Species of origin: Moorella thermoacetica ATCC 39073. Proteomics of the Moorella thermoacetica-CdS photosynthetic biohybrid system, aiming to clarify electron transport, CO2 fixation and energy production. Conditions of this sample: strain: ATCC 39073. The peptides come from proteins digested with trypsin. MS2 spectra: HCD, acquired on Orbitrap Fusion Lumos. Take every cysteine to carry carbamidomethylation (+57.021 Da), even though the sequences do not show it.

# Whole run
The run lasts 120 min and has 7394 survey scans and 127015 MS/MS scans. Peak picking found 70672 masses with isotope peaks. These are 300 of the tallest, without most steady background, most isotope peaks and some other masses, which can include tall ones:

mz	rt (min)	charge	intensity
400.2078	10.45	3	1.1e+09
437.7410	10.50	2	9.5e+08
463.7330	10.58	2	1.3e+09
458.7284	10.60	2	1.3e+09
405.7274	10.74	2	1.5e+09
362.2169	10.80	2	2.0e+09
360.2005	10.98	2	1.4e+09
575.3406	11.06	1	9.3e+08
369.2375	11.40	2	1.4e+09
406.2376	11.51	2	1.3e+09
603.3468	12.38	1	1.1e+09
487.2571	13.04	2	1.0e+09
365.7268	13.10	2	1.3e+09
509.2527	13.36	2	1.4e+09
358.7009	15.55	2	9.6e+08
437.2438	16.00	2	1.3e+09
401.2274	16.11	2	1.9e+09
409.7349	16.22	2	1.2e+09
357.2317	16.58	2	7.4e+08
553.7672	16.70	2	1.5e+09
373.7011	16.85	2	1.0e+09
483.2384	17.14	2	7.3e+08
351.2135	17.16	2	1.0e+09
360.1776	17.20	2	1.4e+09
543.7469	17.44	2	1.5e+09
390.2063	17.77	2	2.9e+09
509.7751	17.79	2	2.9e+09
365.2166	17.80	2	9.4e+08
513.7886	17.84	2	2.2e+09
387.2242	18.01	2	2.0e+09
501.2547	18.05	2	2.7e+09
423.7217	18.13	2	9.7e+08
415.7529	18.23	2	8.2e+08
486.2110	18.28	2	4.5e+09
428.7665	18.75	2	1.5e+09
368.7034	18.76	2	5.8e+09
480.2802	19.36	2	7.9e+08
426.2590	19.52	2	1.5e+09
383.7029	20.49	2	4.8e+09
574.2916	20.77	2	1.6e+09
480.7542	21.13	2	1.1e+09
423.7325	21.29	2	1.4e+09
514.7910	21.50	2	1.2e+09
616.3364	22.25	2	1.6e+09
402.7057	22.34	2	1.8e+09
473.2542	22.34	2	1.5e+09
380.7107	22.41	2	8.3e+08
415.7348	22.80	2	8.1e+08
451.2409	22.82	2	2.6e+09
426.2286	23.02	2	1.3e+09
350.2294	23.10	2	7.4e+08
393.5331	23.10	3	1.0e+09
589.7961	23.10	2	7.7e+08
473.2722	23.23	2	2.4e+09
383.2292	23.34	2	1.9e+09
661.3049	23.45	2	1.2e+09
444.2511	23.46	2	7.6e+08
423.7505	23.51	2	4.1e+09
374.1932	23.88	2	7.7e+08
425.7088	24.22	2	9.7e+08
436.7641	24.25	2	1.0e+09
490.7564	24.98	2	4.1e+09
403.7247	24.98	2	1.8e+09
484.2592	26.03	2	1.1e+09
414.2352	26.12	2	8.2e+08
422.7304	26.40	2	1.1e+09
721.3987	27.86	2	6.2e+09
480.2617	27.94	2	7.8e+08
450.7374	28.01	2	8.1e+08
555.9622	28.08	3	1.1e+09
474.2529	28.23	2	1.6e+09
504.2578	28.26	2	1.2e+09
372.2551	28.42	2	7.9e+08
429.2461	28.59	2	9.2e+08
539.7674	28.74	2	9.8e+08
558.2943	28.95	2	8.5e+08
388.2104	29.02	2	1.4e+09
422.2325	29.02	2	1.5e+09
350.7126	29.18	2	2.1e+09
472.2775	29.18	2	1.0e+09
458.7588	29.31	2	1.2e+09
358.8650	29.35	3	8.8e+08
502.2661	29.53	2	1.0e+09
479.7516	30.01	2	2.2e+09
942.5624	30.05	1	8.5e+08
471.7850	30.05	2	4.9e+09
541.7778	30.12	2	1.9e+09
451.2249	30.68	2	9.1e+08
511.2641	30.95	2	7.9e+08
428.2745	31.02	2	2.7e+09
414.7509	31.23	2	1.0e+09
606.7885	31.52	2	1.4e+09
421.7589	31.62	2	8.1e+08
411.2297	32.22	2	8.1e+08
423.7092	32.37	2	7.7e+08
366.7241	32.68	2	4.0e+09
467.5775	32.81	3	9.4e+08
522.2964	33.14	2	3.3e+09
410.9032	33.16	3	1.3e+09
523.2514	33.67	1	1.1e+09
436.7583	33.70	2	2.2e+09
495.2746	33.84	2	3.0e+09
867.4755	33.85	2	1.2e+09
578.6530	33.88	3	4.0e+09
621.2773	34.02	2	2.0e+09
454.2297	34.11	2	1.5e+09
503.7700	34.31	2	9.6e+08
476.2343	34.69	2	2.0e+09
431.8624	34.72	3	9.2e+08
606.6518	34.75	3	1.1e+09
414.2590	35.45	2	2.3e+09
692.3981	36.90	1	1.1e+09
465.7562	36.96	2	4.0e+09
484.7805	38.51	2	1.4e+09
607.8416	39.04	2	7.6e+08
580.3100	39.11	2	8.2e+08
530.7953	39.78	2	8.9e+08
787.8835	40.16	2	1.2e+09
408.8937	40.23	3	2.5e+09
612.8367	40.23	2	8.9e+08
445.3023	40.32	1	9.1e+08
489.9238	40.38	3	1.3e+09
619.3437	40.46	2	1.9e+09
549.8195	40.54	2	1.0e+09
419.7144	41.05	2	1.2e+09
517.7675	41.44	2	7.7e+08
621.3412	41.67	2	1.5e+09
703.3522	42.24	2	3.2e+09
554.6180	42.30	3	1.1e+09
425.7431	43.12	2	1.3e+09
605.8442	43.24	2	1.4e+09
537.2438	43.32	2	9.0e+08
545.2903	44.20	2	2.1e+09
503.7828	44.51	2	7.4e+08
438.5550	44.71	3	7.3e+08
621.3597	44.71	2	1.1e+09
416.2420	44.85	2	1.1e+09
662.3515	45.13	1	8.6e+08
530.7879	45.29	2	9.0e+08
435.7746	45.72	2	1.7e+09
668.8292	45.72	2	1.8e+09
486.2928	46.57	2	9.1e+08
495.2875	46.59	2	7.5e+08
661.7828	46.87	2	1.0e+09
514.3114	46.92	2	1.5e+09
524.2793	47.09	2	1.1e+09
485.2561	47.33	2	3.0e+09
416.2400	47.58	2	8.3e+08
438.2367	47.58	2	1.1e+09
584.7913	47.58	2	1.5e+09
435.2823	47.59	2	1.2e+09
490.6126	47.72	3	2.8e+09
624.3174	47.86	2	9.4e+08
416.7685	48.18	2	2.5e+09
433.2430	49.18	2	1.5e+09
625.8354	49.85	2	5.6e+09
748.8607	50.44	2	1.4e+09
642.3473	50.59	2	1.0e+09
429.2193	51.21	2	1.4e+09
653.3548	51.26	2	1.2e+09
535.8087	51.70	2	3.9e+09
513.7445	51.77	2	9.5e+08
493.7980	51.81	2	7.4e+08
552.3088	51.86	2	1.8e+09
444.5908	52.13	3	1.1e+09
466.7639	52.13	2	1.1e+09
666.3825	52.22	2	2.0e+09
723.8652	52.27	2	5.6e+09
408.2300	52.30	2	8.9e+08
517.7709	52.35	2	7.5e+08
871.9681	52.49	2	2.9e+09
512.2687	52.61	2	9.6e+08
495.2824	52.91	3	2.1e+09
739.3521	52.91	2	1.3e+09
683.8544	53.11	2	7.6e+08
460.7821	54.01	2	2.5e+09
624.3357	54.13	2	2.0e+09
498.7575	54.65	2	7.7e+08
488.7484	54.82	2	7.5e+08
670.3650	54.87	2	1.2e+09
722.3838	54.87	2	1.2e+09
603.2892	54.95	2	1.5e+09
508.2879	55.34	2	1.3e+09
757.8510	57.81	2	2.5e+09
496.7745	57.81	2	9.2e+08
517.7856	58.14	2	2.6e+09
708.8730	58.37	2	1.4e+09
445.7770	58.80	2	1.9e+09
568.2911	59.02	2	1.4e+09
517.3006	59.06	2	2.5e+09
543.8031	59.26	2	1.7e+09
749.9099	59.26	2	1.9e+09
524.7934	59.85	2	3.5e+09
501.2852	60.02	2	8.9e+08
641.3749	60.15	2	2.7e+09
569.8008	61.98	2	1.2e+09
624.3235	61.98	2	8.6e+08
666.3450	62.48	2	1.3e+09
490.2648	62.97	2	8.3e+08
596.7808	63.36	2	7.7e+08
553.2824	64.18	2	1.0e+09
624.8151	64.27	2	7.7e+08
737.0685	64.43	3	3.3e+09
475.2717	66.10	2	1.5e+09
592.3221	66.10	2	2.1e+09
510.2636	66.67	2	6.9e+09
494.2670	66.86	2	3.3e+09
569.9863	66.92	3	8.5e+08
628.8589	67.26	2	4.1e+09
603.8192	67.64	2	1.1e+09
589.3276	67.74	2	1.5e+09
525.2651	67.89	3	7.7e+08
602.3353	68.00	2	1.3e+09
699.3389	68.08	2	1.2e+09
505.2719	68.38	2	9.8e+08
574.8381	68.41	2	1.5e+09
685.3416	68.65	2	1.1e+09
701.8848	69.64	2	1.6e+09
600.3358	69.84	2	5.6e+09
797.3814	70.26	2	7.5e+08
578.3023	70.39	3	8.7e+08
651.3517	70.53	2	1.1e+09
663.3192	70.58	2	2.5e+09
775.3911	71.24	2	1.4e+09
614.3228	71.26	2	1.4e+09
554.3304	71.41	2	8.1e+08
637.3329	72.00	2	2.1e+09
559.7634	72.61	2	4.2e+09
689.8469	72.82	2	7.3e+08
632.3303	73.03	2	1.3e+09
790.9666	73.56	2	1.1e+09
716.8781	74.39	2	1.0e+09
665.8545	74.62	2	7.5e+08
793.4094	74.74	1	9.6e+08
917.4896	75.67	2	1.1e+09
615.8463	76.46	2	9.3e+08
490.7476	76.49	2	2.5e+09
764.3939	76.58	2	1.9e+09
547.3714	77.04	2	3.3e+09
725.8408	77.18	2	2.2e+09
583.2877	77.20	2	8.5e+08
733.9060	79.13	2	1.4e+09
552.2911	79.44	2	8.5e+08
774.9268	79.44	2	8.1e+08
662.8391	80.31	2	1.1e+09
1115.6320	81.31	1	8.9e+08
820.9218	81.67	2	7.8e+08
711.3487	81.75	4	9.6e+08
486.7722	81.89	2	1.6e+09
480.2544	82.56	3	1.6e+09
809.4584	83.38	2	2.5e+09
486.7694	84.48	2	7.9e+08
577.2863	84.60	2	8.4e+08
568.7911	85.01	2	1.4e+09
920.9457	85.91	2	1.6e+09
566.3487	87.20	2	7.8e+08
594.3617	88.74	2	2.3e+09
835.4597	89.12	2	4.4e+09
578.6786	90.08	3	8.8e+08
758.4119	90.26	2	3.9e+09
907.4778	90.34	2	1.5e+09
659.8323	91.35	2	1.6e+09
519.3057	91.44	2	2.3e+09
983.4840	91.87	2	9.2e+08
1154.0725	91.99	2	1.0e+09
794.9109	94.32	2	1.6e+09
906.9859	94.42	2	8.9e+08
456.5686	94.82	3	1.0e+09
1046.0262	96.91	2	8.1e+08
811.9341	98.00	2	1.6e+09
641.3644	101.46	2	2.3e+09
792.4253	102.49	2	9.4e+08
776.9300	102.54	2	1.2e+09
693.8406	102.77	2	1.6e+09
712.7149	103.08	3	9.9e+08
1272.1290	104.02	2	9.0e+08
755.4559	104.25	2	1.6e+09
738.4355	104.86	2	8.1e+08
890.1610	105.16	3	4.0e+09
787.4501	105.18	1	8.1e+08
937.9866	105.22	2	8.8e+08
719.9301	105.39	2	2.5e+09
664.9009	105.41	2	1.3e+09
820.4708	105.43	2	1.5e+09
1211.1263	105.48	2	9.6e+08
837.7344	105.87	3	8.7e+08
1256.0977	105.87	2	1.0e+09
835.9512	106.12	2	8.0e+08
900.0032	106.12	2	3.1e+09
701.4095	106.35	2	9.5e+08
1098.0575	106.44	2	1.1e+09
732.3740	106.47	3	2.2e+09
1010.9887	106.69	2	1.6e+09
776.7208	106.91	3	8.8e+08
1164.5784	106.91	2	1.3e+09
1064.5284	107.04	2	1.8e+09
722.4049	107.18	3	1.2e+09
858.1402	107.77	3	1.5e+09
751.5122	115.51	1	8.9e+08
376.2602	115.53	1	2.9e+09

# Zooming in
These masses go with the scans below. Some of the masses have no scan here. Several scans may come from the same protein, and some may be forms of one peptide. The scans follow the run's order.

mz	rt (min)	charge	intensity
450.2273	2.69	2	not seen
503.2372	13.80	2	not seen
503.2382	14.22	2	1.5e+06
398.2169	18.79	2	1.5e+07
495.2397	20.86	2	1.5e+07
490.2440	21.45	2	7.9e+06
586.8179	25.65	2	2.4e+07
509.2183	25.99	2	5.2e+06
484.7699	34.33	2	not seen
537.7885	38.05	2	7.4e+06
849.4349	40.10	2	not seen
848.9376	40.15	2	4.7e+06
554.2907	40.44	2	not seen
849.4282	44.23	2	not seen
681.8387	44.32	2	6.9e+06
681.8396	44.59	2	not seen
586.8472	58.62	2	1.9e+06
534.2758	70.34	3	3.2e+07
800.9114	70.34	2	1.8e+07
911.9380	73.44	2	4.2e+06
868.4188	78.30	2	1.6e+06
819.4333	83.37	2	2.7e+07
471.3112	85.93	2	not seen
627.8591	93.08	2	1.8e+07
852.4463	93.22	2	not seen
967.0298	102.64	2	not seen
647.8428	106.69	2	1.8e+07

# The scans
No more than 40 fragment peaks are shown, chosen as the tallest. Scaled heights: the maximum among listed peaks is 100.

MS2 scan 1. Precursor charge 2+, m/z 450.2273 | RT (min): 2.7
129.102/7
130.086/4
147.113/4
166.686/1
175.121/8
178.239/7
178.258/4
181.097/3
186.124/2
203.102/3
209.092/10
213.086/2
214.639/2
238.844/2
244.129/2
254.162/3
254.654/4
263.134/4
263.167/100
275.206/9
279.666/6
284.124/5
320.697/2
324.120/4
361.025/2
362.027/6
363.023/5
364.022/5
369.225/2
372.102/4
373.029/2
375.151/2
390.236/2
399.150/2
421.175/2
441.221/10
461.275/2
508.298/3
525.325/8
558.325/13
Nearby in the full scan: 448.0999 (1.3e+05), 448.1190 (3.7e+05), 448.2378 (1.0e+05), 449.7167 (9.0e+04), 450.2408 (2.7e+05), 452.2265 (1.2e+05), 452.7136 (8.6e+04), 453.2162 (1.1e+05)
What each peak is: 147.113 -> y1 +K; 275.206 -> y2 +K; 390.236 -> y3 +D; 461.275 -> y4 +A; 558.325 -> y5 +P; 279.666 -> y5 2+; 129.102 -> y1-H2O; 130.086 -> y1-NH3; 209.092 -> b2-H2O; 324.120 -> b3-H2O; 421.175 -> b4-H2O; 441.221 -> p-H2O 2+; 284.124 -> internal-DPA; 399.150 -> internal-DPAD
Proposed sequence: EPDPADKK (fairly confident)
Protein: UPF0342 protein Moth_0821 (Moth_0821, Q2RKA1)

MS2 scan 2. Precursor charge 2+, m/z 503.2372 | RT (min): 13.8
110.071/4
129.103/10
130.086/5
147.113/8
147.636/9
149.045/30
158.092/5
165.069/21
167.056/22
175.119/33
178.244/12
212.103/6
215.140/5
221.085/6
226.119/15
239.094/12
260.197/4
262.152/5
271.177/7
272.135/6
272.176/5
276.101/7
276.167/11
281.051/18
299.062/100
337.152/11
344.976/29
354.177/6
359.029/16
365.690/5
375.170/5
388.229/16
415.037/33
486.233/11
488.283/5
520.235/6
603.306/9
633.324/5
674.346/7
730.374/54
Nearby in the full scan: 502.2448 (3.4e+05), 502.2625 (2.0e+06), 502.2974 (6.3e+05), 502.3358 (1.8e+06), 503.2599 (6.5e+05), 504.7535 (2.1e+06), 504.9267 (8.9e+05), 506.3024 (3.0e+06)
What each peak is: 175.119 -> y1 +R; 262.152 -> y2 +S; 520.235 -> y4 +EE; 633.324 -> y5 +L; 730.374 -> y6 +P; 365.690 -> y6 2+; 276.101 -> b2 +M[+15.9949]Q; 486.233 -> b4 +PL; 158.092 -> y1-NH3; 212.103 -> b2-CH4SO
Proposed sequence: M[+15.9949]QPLEESR (confident)
Protein: Signal peptidase I (Moth_0972, Q2RJV2)

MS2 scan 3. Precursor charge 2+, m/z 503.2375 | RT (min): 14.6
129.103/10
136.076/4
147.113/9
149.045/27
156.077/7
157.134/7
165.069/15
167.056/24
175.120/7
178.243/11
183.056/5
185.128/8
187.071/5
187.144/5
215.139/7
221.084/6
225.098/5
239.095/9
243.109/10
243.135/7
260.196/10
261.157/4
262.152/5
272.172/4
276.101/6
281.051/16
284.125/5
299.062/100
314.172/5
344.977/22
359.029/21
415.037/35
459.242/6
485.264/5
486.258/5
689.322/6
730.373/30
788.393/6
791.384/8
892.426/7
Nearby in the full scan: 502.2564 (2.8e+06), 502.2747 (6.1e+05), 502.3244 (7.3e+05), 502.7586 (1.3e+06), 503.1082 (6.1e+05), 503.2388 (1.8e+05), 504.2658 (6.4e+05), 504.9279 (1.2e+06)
Same precursor as scan 2. The peaks in common include that scan's b2, y1, y2 and y6.
What each peak is: 175.120 -> y1 +R; 262.152 -> y2 +S; 730.373 -> y6; 276.101 -> b2 +M[+15.9949]Q
Proposed sequence: M[+15.9949]QPLEESR (fairly confident)
Protein: Signal peptidase I (Moth_0972, Q2RJV2)

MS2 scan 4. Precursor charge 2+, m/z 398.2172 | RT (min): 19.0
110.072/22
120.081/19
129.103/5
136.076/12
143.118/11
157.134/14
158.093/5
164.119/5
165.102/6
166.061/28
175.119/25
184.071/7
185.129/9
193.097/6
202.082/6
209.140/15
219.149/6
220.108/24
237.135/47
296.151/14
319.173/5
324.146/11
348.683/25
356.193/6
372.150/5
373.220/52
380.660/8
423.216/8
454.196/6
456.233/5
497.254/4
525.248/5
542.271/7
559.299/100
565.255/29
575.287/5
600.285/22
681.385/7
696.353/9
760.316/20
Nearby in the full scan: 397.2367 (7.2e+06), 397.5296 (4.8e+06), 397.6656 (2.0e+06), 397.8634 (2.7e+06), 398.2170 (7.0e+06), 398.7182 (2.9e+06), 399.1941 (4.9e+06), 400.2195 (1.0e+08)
What each peak is: 175.119 -> y1 +R; 497.254 -> y5; 356.193 -> b4; 158.093 -> y1-NH3; 423.216 -> y4-NH3; 110.072 -> H immonium
Proposed sequence: QVAGAGHR (tentative)
Protein: Polysaccharide deacetylase (Moth_0739, Q2RKI2), if the peptide is right

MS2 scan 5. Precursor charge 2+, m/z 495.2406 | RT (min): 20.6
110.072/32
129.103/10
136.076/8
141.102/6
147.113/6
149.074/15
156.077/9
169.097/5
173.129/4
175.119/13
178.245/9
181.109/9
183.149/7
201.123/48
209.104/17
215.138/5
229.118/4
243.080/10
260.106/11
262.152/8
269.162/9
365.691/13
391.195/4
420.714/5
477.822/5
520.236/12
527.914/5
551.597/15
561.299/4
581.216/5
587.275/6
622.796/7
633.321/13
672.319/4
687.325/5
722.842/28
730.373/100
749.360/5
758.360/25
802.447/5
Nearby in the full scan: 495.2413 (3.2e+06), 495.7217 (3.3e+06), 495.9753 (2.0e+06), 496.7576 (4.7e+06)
Against scan 2, this peptide measures about 15.99 Da lighter. Recurring here: that scan's y1, y2, y4, y5, y6 and y6 2+. Shifted by that mass: that scan's b2 to 260.106.
What each peak is: 175.119 -> y1 +R; 262.152 -> y2 +S; 391.195 -> y3 +E; 520.236 -> y4 +E; 633.321 -> y5 +L; 730.373 -> y6 +P; 365.691 -> y6 2+; 260.106 -> b2 +MQ; 420.714 -> y7-H2O 2+; 243.080 -> b2-NH3
Proposed sequence: MQPLEESR (confident)
Protein: Signal peptidase I (Moth_0972, Q2RJV2)

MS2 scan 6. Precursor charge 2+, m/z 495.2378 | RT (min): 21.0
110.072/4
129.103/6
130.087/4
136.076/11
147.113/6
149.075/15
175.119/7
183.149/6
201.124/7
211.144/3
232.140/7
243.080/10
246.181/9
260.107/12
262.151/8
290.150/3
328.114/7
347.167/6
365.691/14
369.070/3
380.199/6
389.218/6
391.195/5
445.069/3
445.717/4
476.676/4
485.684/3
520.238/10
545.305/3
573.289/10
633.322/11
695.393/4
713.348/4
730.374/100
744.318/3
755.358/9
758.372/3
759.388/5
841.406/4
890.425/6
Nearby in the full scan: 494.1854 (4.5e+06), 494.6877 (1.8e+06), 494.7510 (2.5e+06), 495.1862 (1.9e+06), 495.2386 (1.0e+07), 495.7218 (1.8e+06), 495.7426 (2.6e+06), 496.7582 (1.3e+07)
Same precursor as scan 5 and at about the same time. Recurring here: scan 5's b2, y1, y2, y3, y4, y5, y6 and y6 2+.
What each peak is: 175.119 -> y1 +R; 262.151 -> y2 +S; 391.195 -> y3 +E; 520.238 -> y4 +E; 633.322 -> y5 +L; 730.374 -> y6 +P; 365.691 -> y6 2+; 260.107 -> b2 +MQ; 713.348 -> y6-NH3; 841.406 -> y7-NH3; 243.080 -> b2-NH3; 183.149 -> internal-PL-CO; 211.144 -> internal-PL
Proposed sequence: MQPLEESR (fairly confident)
Protein: Signal peptidase I (Moth_0972, Q2RJV2)

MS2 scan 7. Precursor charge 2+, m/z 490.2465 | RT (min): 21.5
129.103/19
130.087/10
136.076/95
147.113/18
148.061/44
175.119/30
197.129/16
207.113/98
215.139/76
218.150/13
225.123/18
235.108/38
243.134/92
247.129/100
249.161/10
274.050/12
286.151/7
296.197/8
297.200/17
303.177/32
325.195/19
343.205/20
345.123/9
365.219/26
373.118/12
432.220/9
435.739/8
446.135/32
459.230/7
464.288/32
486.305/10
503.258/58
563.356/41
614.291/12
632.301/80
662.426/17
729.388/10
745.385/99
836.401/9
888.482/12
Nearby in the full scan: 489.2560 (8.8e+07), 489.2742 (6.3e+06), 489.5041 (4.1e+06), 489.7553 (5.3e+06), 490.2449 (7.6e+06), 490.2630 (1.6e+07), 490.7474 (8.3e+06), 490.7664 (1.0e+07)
What each peak is: 175.119 -> y1 +R; 303.177 -> y2 +Q; 432.220 -> y3 +E; 503.258 -> y4 +A; 632.301 -> y5 +E; 745.385 -> y6 +L; 235.108 -> b2 +AY; 286.151 -> y2-NH3; 614.291 -> y5-H2O; 207.113 -> a2; 215.139 -> internal-LE-CO; 225.123 -> internal-LE-H2O; 243.134 -> internal-LE; 136.076 -> Y immonium
Proposed sequence: AYLEAEQR (confident)
Protein: UPF0342 protein Moth_0821 (Moth_0821, Q2RKA1)

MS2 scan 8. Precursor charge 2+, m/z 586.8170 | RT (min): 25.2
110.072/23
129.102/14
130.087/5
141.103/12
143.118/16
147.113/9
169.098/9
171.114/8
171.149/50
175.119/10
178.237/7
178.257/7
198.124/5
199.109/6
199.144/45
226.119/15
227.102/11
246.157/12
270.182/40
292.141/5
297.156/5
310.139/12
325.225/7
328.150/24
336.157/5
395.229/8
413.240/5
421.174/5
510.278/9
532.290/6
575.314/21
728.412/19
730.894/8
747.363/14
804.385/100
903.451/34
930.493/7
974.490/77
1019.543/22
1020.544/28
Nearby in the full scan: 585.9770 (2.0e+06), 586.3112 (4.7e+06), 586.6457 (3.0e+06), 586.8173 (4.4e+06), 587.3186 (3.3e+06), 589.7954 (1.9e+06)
What each peak is: 175.119 -> y1 +R; 246.157 -> y2 +A; 575.314 -> y5 +TVE; 747.363 -> y7 +GD; 804.385 -> y8 +G; 903.451 -> y9 +V; 974.490 -> y10 +A; 199.144 -> b2 +VV; 270.182 -> b3 +A; 171.149 -> a2; 143.118 -> internal-VA-CO; 171.114 -> internal-VA
Proposed sequence: VVAVGGDTVEAR (confident)
Protein: Signal peptidase I (Moth_0972, Q2RJV2)
Likely co-fragmented peptide: APQPETIPGHPVHTFK/3 at m/z 585.98, with 147.113 -> y1; 169.098 -> b2; 297.156 -> b3; 395.229 -> y3; 532.290 -> y4; 728.412 -> y6; 1019.543 -> y9

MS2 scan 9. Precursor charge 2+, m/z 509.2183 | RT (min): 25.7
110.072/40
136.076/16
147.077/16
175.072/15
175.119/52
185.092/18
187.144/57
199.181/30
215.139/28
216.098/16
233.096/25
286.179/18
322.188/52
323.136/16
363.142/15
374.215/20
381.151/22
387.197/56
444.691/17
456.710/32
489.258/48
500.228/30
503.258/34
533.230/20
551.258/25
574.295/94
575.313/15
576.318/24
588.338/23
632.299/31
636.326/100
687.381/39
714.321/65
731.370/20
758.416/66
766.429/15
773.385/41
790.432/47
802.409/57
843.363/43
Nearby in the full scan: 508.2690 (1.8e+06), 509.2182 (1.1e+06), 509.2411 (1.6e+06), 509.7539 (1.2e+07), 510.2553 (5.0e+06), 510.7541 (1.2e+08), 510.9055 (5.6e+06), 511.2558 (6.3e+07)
What each peak is: 175.119 -> y1 +R; 322.188 -> y2 +F; 551.258 -> y4 +ND; 714.321 -> y5 +Y; 843.363 -> y6 +E; 175.072 -> b2 +SS; 147.077 -> a2; 136.076 -> Y immonium
Proposed sequence: SSEYNDFR (confident)
Protein: UPF0342 protein Moth_0821 (Moth_0821, Q2RKA1)
Likely co-fragmented peptide: EMALAEAQR/2 at m/z 509.75, with 374.215 -> y3; 503.258 -> y4; 574.295 -> y5; 687.381 -> y6; 758.416 -> y7

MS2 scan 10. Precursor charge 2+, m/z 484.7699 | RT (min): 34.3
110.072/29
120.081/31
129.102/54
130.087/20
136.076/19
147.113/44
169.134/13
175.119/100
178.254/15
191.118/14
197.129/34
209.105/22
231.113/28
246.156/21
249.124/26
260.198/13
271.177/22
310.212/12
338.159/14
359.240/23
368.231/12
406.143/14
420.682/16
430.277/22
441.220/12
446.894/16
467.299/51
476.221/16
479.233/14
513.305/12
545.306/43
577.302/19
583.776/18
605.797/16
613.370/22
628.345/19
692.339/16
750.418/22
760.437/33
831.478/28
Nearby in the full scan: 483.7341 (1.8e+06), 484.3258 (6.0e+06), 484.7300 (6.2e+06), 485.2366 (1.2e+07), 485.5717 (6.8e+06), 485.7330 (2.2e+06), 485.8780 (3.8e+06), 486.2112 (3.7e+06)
What each peak is: 175.119 -> y1 +R; 613.370 -> y5; 760.437 -> y6 +F; 831.478 -> y7 +A; 209.105 -> b2 +HA; 338.159 -> b3-H2O; 110.072 -> H immonium; 120.081 -> F immonium
Proposed sequence: HAFPELVR (confident)
Protein: Transcriptional regulator, MarR family (Moth_0421, Q2RLD7)
Likely co-fragmented peptide: EFM[+15.9949]DALAR/2 at m/z 484.73, with 246.156 -> y2; 359.240 -> y3; 430.277 -> y4; 545.306 -> y5; 692.339 -> y6

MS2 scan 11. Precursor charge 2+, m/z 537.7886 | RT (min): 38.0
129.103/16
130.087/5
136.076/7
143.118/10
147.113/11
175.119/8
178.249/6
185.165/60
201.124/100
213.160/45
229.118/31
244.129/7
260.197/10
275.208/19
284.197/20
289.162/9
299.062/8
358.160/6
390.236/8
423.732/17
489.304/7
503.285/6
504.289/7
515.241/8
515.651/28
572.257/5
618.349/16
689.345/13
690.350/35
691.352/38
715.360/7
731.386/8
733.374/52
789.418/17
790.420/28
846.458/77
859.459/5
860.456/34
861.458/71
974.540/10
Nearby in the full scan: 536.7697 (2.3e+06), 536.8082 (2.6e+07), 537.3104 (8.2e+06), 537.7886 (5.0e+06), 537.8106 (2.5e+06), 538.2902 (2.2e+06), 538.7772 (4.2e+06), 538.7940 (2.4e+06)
What each peak is: 147.113 -> y1 +K; 275.208 -> y2 +K; 390.236 -> y3 +D; 489.304 -> y4 +V; 618.349 -> y5 +E; 733.374 -> y6 +D; 846.458 -> y7 +I; 423.732 -> y7 2+; 229.118 -> b2 +DI; 129.103 -> y1-H2O; 130.087 -> y1-NH3; 715.360 -> y6-H2O; 201.124 -> a2; 358.160 -> internal-IDE
Proposed sequence: DIIDEVDKK (confident)
Protein: UPF0342 protein Moth_0821 (Moth_0821, Q2RKA1)
Likely co-fragmented peptide: VLAVGEGADLK/2 at m/z 536.31, with 213.160 -> b2; 260.197 -> y2; 284.197 -> b3; 503.285 -> y5; 689.345 -> y7; 859.459 -> y9

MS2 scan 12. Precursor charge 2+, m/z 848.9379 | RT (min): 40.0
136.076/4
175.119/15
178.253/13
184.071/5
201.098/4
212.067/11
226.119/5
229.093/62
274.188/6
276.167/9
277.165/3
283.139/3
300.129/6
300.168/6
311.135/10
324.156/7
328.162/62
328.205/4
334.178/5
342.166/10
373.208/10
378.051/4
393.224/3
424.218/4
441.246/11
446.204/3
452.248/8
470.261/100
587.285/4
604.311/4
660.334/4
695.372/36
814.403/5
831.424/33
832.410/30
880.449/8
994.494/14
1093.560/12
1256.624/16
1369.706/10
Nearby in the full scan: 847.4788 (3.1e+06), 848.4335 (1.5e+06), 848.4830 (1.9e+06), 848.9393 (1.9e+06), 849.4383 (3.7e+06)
What each peak is: 373.208 -> y3 +PEK; 470.261 -> y4 +P; 695.372 -> y6 +PQ; 880.449 -> y8 +GQ; 994.494 -> y9 +N; 1093.560 -> y10 +V; 1256.624 -> y11 +Y; 1369.706 -> y12 +L; 229.093 -> b2 +NN; 328.162 -> b3 +V; 441.246 -> b4 +L; 604.311 -> b5 +Y; 452.248 -> y4-H2O; 212.067 -> b2-NH3; 311.135 -> b3-NH3; 424.218 -> b4-NH3; 587.285 -> b5-NH3; 201.098 -> a2; 300.168 -> a3; 226.119 -> internal-QP; 283.139 -> internal-GQP; 300.129 -> internal-NGQ; 324.156 -> internal-PPE; 136.076 -> Y immonium
Proposed sequence: NNVLYVNGQPQPPEK (confident)
Protein: Signal peptidase I (Moth_0972, Q2RJV2)

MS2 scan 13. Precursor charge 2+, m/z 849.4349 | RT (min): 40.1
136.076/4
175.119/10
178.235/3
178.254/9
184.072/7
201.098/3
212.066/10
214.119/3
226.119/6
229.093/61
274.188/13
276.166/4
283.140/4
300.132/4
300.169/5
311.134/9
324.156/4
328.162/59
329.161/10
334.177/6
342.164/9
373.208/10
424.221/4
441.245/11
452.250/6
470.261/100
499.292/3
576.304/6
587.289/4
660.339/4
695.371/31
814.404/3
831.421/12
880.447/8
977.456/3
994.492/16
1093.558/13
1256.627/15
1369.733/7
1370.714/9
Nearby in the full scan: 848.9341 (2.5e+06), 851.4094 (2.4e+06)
What each peak is: 373.208 -> y3 +PEK; 470.261 -> y4 +P; 695.371 -> y6 +PQ; 880.447 -> y8 +GQ; 994.492 -> y9 +N; 1093.558 -> y10 +V; 1256.627 -> y11 +Y; 229.093 -> b2 +NN; 328.162 -> b3 +V; 441.245 -> b4 +L; 452.250 -> y4-H2O; 212.066 -> b2-NH3; 311.134 -> b3-NH3; 424.221 -> b4-NH3; 201.098 -> a2; 300.169 -> a3; 214.119 -> internal-NV; 226.119 -> internal-QP; 283.140 -> internal-GQP; 300.132 -> internal-NGQ; 324.156 -> internal-PPE; 136.076 -> Y immonium
Proposed sequence: NNVLYVNGQPQPPEK as its M+1 isotope (confident)
Protein: Signal peptidase I (Moth_0972, Q2RJV2)

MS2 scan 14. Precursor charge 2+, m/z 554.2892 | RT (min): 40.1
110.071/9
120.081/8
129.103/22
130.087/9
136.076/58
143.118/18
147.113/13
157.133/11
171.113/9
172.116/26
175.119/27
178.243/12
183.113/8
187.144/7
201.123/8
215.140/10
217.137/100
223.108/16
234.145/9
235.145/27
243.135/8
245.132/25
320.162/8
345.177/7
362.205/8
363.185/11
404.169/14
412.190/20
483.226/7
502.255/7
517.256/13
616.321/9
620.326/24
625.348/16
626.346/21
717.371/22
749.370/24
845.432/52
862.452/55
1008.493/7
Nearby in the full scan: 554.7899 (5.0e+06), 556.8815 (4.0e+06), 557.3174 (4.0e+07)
What each peak is: 147.113 -> y1 +K; 234.145 -> y2 +S; 363.185 -> y3 +E; 620.326 -> y6 +SGI; 749.370 -> y7 +E; 862.452 -> y8 +I; 245.132 -> b2 +MI; 129.103 -> y1-H2O; 130.087 -> y1-NH3; 345.177 -> y3-H2O; 845.432 -> y8-NH3; 217.137 -> a2; 143.118 -> internal-GI-CO; 171.113 -> internal-GI; 215.140 -> internal-IE-CO; 243.135 -> internal-IE
Proposed sequence: MIIESGIESK as its M+1 isotope (fairly confident)
Protein: Transcriptional regulator, MarR family (Moth_0421, Q2RLD7)

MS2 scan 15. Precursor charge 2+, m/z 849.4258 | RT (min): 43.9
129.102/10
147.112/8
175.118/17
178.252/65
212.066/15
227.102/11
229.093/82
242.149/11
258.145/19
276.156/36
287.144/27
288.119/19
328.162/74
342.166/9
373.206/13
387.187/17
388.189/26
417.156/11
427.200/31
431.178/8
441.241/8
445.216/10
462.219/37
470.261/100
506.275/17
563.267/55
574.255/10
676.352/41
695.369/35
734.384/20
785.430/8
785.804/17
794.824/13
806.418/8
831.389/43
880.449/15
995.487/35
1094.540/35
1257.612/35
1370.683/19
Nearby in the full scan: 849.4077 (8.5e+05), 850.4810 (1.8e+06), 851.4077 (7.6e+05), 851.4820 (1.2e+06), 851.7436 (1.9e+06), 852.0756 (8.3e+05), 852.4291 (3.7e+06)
Compared with scan 12, this peptide measures about 0.98 Da heavier. Shared peaks include scan 12's b2, b3, b4, y3, y4, y6 and y8. Moved by the same mass: scan 12's y9 to 995.487, y10 to 1094.540, y11 to 1257.612, y12 to 1370.683.
What each peak is: 147.112 -> y1 +K; 276.156 -> y2 +E; 373.206 -> y3 +P; 470.261 -> y4 +P; 695.369 -> y6 +PQ; 880.449 -> y8 +GQ; 995.487 -> y9 +N[+0.9840]; 1094.540 -> y10 +V; 1257.612 -> y11 +Y; 1370.683 -> y12 +L; 229.093 -> b2 +NN; 328.162 -> b3 +V; 441.241 -> b4 +L; 129.102 -> y1-H2O; 258.145 -> y2-H2O; 806.418 -> y7-NH3; 212.066 -> b2-NH3; 227.102 -> internal-PE
Proposed sequence: NNVLYVN[+0.9840]GQPQPPEK (confident)
Protein: Signal peptidase I (Moth_0972, Q2RJV2)

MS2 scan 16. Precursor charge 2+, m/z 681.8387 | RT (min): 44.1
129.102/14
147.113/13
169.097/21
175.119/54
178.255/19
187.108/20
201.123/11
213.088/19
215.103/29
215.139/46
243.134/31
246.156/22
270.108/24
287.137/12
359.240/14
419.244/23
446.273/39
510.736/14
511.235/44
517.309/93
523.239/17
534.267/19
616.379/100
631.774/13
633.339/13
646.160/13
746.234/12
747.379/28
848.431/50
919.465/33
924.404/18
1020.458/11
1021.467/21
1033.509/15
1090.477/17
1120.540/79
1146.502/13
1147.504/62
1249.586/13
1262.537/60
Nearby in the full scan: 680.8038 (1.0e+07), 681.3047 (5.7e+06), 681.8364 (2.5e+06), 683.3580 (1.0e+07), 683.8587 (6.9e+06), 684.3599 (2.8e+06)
What each peak is: 175.119 -> y1 +R; 419.244 -> y3 +ML; 534.267 -> y4 +D; 633.339 -> y5 +V; 747.379 -> y6 +N; 848.431 -> y7 +T; 919.465 -> y8 +A; 1033.509 -> y9 +N; 1120.540 -> y10 +S; 1249.586 -> y11 +E; 243.134 -> b2 +LE; 215.139 -> a2; 287.137 -> internal-NAT
Proposed sequence: LESNATNVDMLR (confident)
Protein: UPF0342 protein Moth_0821 (Moth_0821, Q2RKA1)

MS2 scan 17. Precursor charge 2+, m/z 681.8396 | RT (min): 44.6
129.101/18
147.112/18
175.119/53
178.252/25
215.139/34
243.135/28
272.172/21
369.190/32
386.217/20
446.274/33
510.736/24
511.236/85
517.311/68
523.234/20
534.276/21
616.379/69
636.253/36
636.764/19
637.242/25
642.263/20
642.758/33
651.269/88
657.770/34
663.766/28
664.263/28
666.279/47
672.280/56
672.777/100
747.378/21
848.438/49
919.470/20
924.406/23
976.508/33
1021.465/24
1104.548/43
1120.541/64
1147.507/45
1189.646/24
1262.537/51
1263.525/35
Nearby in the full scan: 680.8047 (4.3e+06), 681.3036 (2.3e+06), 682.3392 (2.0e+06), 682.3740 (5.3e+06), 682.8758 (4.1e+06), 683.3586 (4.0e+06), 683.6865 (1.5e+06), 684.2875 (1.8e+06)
The same precursor as scan 16. Recurring here: scan 16's b2, y1, y4, y6, y7, y8 and y10.
What each peak is: 175.119 -> y1 +R; 534.276 -> y4 +DML; 747.378 -> y6 +NV; 848.438 -> y7 +T; 919.470 -> y8 +A; 1120.541 -> y10 +SN; 243.135 -> b2 +LE; 215.139 -> a2
Proposed sequence: LESNATNVDMLR (confident)
Protein: UPF0342 protein Moth_0821 (Moth_0821, Q2RKA1)

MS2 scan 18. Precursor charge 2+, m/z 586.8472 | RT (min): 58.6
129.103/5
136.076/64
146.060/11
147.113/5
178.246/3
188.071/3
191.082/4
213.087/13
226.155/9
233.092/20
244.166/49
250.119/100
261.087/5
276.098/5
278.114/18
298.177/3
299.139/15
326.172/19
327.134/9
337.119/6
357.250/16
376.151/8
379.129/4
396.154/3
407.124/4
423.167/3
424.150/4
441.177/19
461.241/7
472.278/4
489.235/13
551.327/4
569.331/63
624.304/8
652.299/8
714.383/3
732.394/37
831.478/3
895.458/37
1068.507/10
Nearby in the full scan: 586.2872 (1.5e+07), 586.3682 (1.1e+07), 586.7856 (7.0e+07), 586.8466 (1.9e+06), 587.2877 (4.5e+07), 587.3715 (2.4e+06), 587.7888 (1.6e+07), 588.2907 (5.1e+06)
What each peak is: no assignments
Proposed sequence: unknown
A peptide near this m/z would explain some peaks: NYYYPDLPK/2 at m/z 586.78, with 147.113 -> y1; 244.166 -> y2; 278.114 -> b2; 357.250 -> y3; 441.177 -> b3; 472.278 -> y4; 569.331 -> y5; 732.394 -> y6; 895.458 -> y7

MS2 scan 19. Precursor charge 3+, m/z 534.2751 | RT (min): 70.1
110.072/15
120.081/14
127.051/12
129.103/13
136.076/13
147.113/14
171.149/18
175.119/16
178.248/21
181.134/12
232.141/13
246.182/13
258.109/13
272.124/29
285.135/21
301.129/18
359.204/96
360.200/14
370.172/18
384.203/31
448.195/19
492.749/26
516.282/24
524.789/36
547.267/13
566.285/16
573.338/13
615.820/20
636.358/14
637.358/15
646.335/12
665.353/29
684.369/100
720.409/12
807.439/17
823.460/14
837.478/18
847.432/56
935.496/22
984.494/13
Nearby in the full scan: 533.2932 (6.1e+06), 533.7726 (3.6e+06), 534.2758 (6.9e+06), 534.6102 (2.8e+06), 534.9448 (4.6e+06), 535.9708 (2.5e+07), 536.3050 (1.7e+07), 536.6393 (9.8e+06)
What each peak is: 175.119 -> y1 +R; 359.204 -> y3 +PS; 684.369 -> y6 +PLD; 847.432 -> y7 +Y; 984.494 -> y8 +H; 492.749 -> y8 2+; 566.285 -> y9 2+ +F; 615.820 -> y10 2+ +V; 665.353 -> y11 2+ +V; 272.124 -> b3 +GDV; 285.135 -> internal-FH; 301.129 -> internal-HY; 384.203 -> internal-VFH; 448.195 -> internal-FHY; 547.267 -> internal-VFHY; 110.072 -> H immonium; 120.081 -> F immonium; 136.076 -> Y immonium
Proposed sequence: GDVVVFHYPLDPSR (confident)
Protein: Signal peptidase I (Moth_0972, Q2RJV2)

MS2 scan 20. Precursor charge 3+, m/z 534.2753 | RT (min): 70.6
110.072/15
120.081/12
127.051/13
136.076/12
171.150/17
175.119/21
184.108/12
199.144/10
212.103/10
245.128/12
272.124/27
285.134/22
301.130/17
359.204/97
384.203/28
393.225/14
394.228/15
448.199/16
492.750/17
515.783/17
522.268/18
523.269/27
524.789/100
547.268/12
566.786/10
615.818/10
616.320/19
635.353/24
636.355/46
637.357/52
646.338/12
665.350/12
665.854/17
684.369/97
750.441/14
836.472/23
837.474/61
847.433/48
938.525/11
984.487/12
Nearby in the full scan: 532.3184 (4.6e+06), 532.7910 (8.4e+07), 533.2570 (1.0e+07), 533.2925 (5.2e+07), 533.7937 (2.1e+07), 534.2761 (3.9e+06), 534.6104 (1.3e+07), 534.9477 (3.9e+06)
The same precursor as scan 19 and at about the same time. Recurring here: scan 19's y1, y3, y6, y7, y8, y8 2+, y10 2+ and y11 2+.
What each peak is: 175.119 -> y1 +R; 359.204 -> y3 +PS; 684.369 -> y6 +PLD; 847.433 -> y7 +Y; 984.487 -> y8 +H; 492.750 -> y8 2+; 615.818 -> y10 2+ +VF; 665.350 -> y11 2+ +V; 272.124 -> b3 +GDV; 245.128 -> y2-NH3; 384.203 -> internal-VFH; 448.199 -> internal-FHY; 547.268 -> internal-VFHY; 110.072 -> H immonium; 120.081 -> F immonium; 136.076 -> Y immonium; 665.854 -> y11 2+ 13C
Proposed sequence: GDVVVFHYPLDPSR (confident)
Protein: Signal peptidase I (Moth_0972, Q2RJV2)

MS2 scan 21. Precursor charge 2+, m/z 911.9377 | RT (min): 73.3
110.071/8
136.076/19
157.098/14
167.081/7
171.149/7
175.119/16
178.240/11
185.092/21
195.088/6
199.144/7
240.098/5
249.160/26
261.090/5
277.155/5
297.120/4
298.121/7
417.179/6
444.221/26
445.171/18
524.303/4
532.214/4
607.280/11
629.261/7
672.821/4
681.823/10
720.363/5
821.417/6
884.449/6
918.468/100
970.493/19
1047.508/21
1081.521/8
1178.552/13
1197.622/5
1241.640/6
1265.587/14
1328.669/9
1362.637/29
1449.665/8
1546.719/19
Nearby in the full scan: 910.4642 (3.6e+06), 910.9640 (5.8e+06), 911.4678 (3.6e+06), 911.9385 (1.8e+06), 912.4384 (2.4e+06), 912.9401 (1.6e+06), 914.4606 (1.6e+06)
What each peak is: 175.119 -> y1 +R; 444.221 -> y4 +PGD; 607.280 -> y5 +Y; 720.363 -> y6 +L; 821.417 -> y7 +T; 918.468 -> y8 +P; 1047.508 -> y9 +E; 1178.552 -> y10 +M; 1265.587 -> y11 +S; 1362.637 -> y12 +P; 681.823 -> y12 2+; 1449.665 -> y13 +S; 1546.719 -> y14 +P; 277.155 -> b2 +YI; 672.821 -> y12-H2O 2+; 249.160 -> a2; 157.098 -> internal-PS-CO; 167.081 -> internal-PS-H2O; 185.092 -> internal-PS; 261.090 -> internal-ME; 629.261 -> internal-PSPSME; 136.076 -> Y immonium
Proposed sequence: YIPSPSMEPTLYPGDR (confident)
Protein: Signal peptidase I (Moth_0972, Q2RJV2)

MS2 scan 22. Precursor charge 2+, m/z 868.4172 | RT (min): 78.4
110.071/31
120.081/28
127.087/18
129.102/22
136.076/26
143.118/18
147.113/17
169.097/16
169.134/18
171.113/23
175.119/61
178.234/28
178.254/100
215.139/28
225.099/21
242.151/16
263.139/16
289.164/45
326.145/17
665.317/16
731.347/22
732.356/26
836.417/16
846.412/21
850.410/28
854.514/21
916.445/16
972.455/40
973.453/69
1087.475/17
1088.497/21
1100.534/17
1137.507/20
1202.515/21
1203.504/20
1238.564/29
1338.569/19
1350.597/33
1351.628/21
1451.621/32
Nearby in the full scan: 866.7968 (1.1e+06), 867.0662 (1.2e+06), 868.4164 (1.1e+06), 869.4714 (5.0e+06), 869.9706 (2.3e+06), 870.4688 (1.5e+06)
What each peak is: 175.119 -> y1 +R; 731.347 -> y6; 972.455 -> y9 +GPS; 1087.475 -> y10 +D; 1202.515 -> y11 +D; 171.113 -> b2 +VA; 916.445 -> b9; 1100.534 -> b11 +SP; 143.118 -> a2; 120.081 -> F immonium; 732.356 -> y6 13C; 973.453 -> y9 13C
Proposed sequence: VAITFDDGPSPGWTDR as its M+2 isotope (confident)
Protein: Polysaccharide deacetylase (Moth_0739, Q2RKI2)

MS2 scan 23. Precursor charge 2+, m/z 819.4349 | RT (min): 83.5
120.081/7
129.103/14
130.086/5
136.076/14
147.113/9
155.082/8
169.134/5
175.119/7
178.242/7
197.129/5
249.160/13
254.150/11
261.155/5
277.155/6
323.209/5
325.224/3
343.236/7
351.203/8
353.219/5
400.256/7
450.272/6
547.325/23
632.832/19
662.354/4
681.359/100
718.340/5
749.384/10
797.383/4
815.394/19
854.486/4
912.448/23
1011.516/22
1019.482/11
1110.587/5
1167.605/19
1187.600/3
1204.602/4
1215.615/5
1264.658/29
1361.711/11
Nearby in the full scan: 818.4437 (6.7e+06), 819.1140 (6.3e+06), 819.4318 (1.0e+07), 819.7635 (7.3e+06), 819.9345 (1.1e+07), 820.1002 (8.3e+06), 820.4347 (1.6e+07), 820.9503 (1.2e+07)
What each peak is: 147.113 -> y1 +K; 343.236 -> y3 +PV; 400.256 -> y4 +G; 547.325 -> y5 +F; 662.354 -> y6 +D; 749.384 -> y7 +S; 912.448 -> y8 +Y; 1011.516 -> y9 +V; 1110.587 -> y10 +V; 1167.605 -> y11 +G; 1264.658 -> y12 +P; 632.832 -> y12 2+; 1361.711 -> y13 +P; 681.359 -> y13 2+; 277.155 -> b2 +YL; 129.103 -> y1-H2O; 130.086 -> y1-NH3; 325.224 -> y3-H2O; 249.160 -> a2; 155.082 -> internal-PG; 169.134 -> internal-PV-CO; 197.129 -> internal-PV; 254.150 -> internal-PGV; 351.203 -> internal-PPGV; 353.219 -> internal-PGVV; 450.272 -> internal-PPGVV; 120.081 -> F immonium; 136.076 -> Y immonium
Proposed sequence: YLPPGVVYSDFGPVK (confident)
Protein: Signal peptidase I (Moth_0972, Q2RJV2)

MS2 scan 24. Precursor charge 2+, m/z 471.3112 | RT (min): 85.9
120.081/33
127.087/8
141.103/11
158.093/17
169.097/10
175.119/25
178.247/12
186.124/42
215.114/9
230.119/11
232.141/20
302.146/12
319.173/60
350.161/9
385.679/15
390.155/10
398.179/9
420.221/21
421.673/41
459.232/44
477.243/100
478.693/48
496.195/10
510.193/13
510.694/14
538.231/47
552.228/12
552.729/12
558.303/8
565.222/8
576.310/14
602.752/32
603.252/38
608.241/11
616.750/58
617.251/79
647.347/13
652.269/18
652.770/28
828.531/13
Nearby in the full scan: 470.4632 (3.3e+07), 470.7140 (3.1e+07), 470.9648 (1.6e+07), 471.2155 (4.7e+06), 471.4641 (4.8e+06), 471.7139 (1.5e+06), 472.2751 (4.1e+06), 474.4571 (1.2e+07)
What each peak is: 175.119 -> y1 +R; 828.531 -> y7; 158.093 -> y1-NH3
Proposed sequence: ISILNIIR (tentative)
Protein: Transcriptional regulator, MarR family (Moth_0421, Q2RLD7), if the peptide is right

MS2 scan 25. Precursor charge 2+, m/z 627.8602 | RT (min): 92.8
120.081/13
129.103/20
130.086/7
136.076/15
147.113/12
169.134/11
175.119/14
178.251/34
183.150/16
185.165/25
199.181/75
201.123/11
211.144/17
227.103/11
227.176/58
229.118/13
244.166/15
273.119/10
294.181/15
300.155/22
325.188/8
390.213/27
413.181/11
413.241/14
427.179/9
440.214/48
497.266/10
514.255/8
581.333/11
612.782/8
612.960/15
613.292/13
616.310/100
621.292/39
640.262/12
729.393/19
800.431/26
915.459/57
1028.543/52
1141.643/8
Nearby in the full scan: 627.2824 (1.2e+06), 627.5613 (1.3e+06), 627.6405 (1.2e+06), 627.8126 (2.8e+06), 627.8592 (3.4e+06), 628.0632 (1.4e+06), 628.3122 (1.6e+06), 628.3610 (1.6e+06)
What each peak is: 147.113 -> y1 +K; 390.213 -> y3 +WG; 616.310 -> y5 +PE; 729.393 -> y6 +L; 800.431 -> y7 +A; 915.459 -> y8 +D; 1028.543 -> y9 +I; 227.176 -> b2 +IL; 129.103 -> y1-H2O; 130.086 -> y1-NH3; 199.181 -> a2; 183.150 -> internal-LP-CO; 201.123 -> internal-ID-CO; 211.144 -> internal-LP; 227.103 -> internal-PE; 229.118 -> internal-ID; 300.155 -> internal-IDA; 413.181 -> internal-PEW; 413.241 -> internal-LIDA
Proposed sequence: ILIDALPEWGK (confident)
Protein: UPF0342 protein Moth_0821 (Moth_0821, Q2RKA1)

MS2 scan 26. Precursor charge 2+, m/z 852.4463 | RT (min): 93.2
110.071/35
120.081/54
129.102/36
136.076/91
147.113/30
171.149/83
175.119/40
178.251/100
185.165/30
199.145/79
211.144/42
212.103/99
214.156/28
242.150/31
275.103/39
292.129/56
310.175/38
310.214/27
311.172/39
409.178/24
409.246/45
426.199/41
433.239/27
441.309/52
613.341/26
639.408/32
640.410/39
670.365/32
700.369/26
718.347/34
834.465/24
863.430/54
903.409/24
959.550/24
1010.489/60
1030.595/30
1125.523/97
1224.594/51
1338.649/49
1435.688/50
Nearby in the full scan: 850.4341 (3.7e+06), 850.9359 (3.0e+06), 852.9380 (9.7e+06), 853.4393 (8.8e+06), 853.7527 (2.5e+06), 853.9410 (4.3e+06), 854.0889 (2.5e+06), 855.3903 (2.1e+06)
What each peak is: 147.113 -> y1 +K; 433.239 -> y4 +TGQ; 959.550 -> y10; 1030.595 -> y11 +A; 903.409 -> b9; 129.102 -> y1-H2O
Proposed sequence: EDLSQTASALAAITGQK (leaning)
Protein: Polysaccharide deacetylase (Moth_0739, Q2RKI2), if the peptide is right

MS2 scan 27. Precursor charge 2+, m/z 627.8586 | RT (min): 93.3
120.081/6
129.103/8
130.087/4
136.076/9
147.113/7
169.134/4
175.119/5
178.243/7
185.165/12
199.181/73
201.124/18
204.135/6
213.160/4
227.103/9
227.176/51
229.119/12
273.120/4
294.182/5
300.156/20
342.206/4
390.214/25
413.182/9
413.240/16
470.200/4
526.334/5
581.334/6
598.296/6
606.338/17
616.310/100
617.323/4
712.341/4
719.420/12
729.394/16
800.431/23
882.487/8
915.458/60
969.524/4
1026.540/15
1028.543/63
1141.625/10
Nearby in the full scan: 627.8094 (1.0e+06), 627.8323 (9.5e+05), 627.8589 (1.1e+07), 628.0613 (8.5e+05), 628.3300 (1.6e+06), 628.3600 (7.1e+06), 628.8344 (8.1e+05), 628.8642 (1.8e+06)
The same precursor as scan 25. Shared peaks include scan 25's b2, y1, y3, y5, y6, y7, y8 and y9.
What each peak is: 147.113 -> y1 +K; 204.135 -> y2 +G; 390.214 -> y3 +W; 616.310 -> y5 +PE; 729.394 -> y6 +L; 800.431 -> y7 +A; 915.458 -> y8 +D; 1028.543 -> y9 +I; 1141.625 -> y10 +L; 227.176 -> b2 +IL; 129.103 -> y1-H2O; 130.087 -> y1-NH3; 598.296 -> y5-H2O; 199.181 -> a2; 227.103 -> internal-PE; 300.156 -> internal-IDA; 413.182 -> internal-PEW; 413.240 -> internal-LIDA
Proposed sequence: ILIDALPEWGK (confident)
Protein: UPF0342 protein Moth_0821 (Moth_0821, Q2RKA1)
Likely co-fragmented peptide: DLGSYIGVAGFR/2 at m/z 627.83, with 175.119 -> y1; 229.119 -> b2; 606.338 -> y6; 719.420 -> y7; 882.487 -> y8; 1026.540 -> y10

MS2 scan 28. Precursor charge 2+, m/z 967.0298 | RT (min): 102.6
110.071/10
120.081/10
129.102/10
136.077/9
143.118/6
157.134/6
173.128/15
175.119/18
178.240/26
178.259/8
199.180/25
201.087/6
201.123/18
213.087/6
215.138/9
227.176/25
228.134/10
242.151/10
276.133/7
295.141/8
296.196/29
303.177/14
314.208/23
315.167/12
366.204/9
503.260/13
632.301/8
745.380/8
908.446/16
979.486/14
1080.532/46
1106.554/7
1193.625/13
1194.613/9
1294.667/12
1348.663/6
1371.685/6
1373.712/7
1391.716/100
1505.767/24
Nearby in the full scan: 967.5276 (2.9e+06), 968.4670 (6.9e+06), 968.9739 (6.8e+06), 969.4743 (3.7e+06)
What each peak is: 175.119 -> y1 +R; 303.177 -> y2 +Q; 503.260 -> y4 +AE; 632.301 -> y5 +E; 745.380 -> y6 +L; 908.446 -> y7 +Y; 979.486 -> y8 +A; 1080.532 -> y9 +T; 1193.625 -> y10 +I; 1294.667 -> y11 +T; 1391.716 -> y12 +P; 1505.767 -> y13 +N; 227.176 -> b2 +II; 314.208 -> b3 +S; 1373.712 -> y12-H2O; 296.196 -> b3-H2O; 199.180 -> a2; 173.128 -> internal-IS-CO; 201.087 -> internal-EA; 201.123 -> internal-IS; 215.138 -> internal-TI; 228.134 -> internal-LN; 315.167 -> internal-SLN; 136.077 -> Y immonium
Proposed sequence: IISLNPTITAYLEAEQR as its M+1 isotope (confident)
Protein: UPF0342 protein Moth_0821 (Moth_0821, Q2RKA1)

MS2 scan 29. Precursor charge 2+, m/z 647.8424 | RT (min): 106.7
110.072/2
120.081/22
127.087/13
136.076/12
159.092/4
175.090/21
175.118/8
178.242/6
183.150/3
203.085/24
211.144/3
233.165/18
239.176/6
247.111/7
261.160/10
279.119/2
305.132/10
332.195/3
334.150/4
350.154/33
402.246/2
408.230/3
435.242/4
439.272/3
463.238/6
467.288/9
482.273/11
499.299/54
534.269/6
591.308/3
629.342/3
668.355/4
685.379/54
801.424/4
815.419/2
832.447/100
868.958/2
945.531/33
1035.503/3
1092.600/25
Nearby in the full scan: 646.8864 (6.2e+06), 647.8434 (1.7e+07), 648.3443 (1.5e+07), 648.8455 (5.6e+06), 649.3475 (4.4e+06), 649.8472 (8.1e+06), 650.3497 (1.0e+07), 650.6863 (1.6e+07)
What each peak is: 175.118 -> y1 +R; 402.246 -> y3 +LN; 499.299 -> y4 +P; 685.379 -> y5 +W; 832.447 -> y6 +F; 945.531 -> y7 +I; 1092.600 -> y8 +F; 203.085 -> b2 +AM; 350.154 -> b3 +F; 463.238 -> b4 +I; 482.273 -> y4-NH3; 668.355 -> y5-NH3; 815.419 -> y6-NH3; 175.090 -> a2; 435.242 -> a4; 183.150 -> internal-PL-CO; 211.144 -> internal-PL; 233.165 -> internal-FI-CO; 261.160 -> internal-FI; 279.119 -> internal-MF; 408.230 -> internal-FIF; 120.081 -> F immonium; 159.092 -> W immonium
Proposed sequence: AMFIFWPLNR (confident)
Protein: Signal peptidase I (Moth_0972, Q2RJV2)

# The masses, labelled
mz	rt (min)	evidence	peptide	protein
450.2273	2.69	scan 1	EPDPADKK	Moth_0821
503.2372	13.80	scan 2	M[+15.9949]QPLEESR	Signal peptidase I (Q2RJV2)
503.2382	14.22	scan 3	M[+15.9949]QPLEESR	Signal peptidase I (Q2RJV2)
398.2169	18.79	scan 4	QVAGAGHR (only a guess)	Polysaccharide deacetylase (Q2RKI2), if the peptide is right
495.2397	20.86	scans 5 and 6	MQPLEESR	Signal peptidase I (Q2RJV2)
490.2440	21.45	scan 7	AYLEAEQR	Moth_0821
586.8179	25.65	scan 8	VVAVGGDTVEAR	Signal peptidase I (Q2RJV2)
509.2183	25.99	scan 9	SSEYNDFR	Moth_0821
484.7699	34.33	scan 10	HAFPELVR	Transcriptional regulator, MarR family (Q2RLD7)
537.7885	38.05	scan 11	DIIDEVDKK	Moth_0821
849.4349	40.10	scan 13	NNVLYVNGQPQPPEK as its M+1 isotope	Signal peptidase I (Q2RJV2)
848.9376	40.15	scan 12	NNVLYVNGQPQPPEK	Signal peptidase I (Q2RJV2)
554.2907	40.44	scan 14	MIIESGIESK as its M+1 isotope	Transcriptional regulator, MarR family (Q2RLD7)
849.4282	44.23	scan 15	NNVLYVN[+0.9840]GQPQPPEK	Signal peptidase I (Q2RJV2)
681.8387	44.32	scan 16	LESNATNVDMLR	Moth_0821
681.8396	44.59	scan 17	LESNATNVDMLR	Moth_0821
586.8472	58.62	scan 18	no label	-
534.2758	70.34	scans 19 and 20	GDVVVFHYPLDPSR	Signal peptidase I (Q2RJV2)
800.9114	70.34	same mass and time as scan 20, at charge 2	GDVVVFHYPLDPSR	Signal peptidase I (Q2RJV2)
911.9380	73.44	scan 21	YIPSPSMEPTLYPGDR	Signal peptidase I (Q2RJV2)
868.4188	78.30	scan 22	VAITFDDGPSPGWTDR as its M+2 isotope	Polysaccharide deacetylase (Q2RKI2)
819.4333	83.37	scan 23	YLPPGVVYSDFGPVK	Signal peptidase I (Q2RJV2)
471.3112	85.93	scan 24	ISILNIIR (only a guess)	Transcriptional regulator, MarR family (Q2RLD7), if the peptide is right
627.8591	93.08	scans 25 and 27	ILIDALPEWGK	Moth_0821
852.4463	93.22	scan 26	EDLSQTASALAAITGQK (uncertain)	Polysaccharide deacetylase (Q2RKI2), if the peptide is right
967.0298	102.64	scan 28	IISLNPTITAYLEAEQR as its M+1 isotope	Moth_0821
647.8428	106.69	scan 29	AMFIFWPLNR	Signal peptidase I (Q2RJV2)

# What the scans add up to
- Scans 1, 7, 9, 11, 16, 17, 25, 27 and 28: 7 peptides of UPF0342 protein Moth_0821 (Moth_0821, Q2RKA1). These scans cover residues 17-24, 30-41, 59-66, 74-90 and 101-120 of its 120 residues.
- Scans 2, 3, 5, 6, 8, 12, 13, 15, 19, 20, 21, 23 and 29: 7 peptides of Signal peptidase I (Moth_0972, Q2RJV2). These scans cover residues 1-8, 45-60, 76-89, 95-136 and 170-179 of its 184 residues.
- Scans 10 and 14: 2 peptides of Transcriptional regulator, MarR family (Moth_0421, Q2RLD7). These scans cover residues 132-141 and 366-373 of its 410 residues. Scan 24 may belong here too.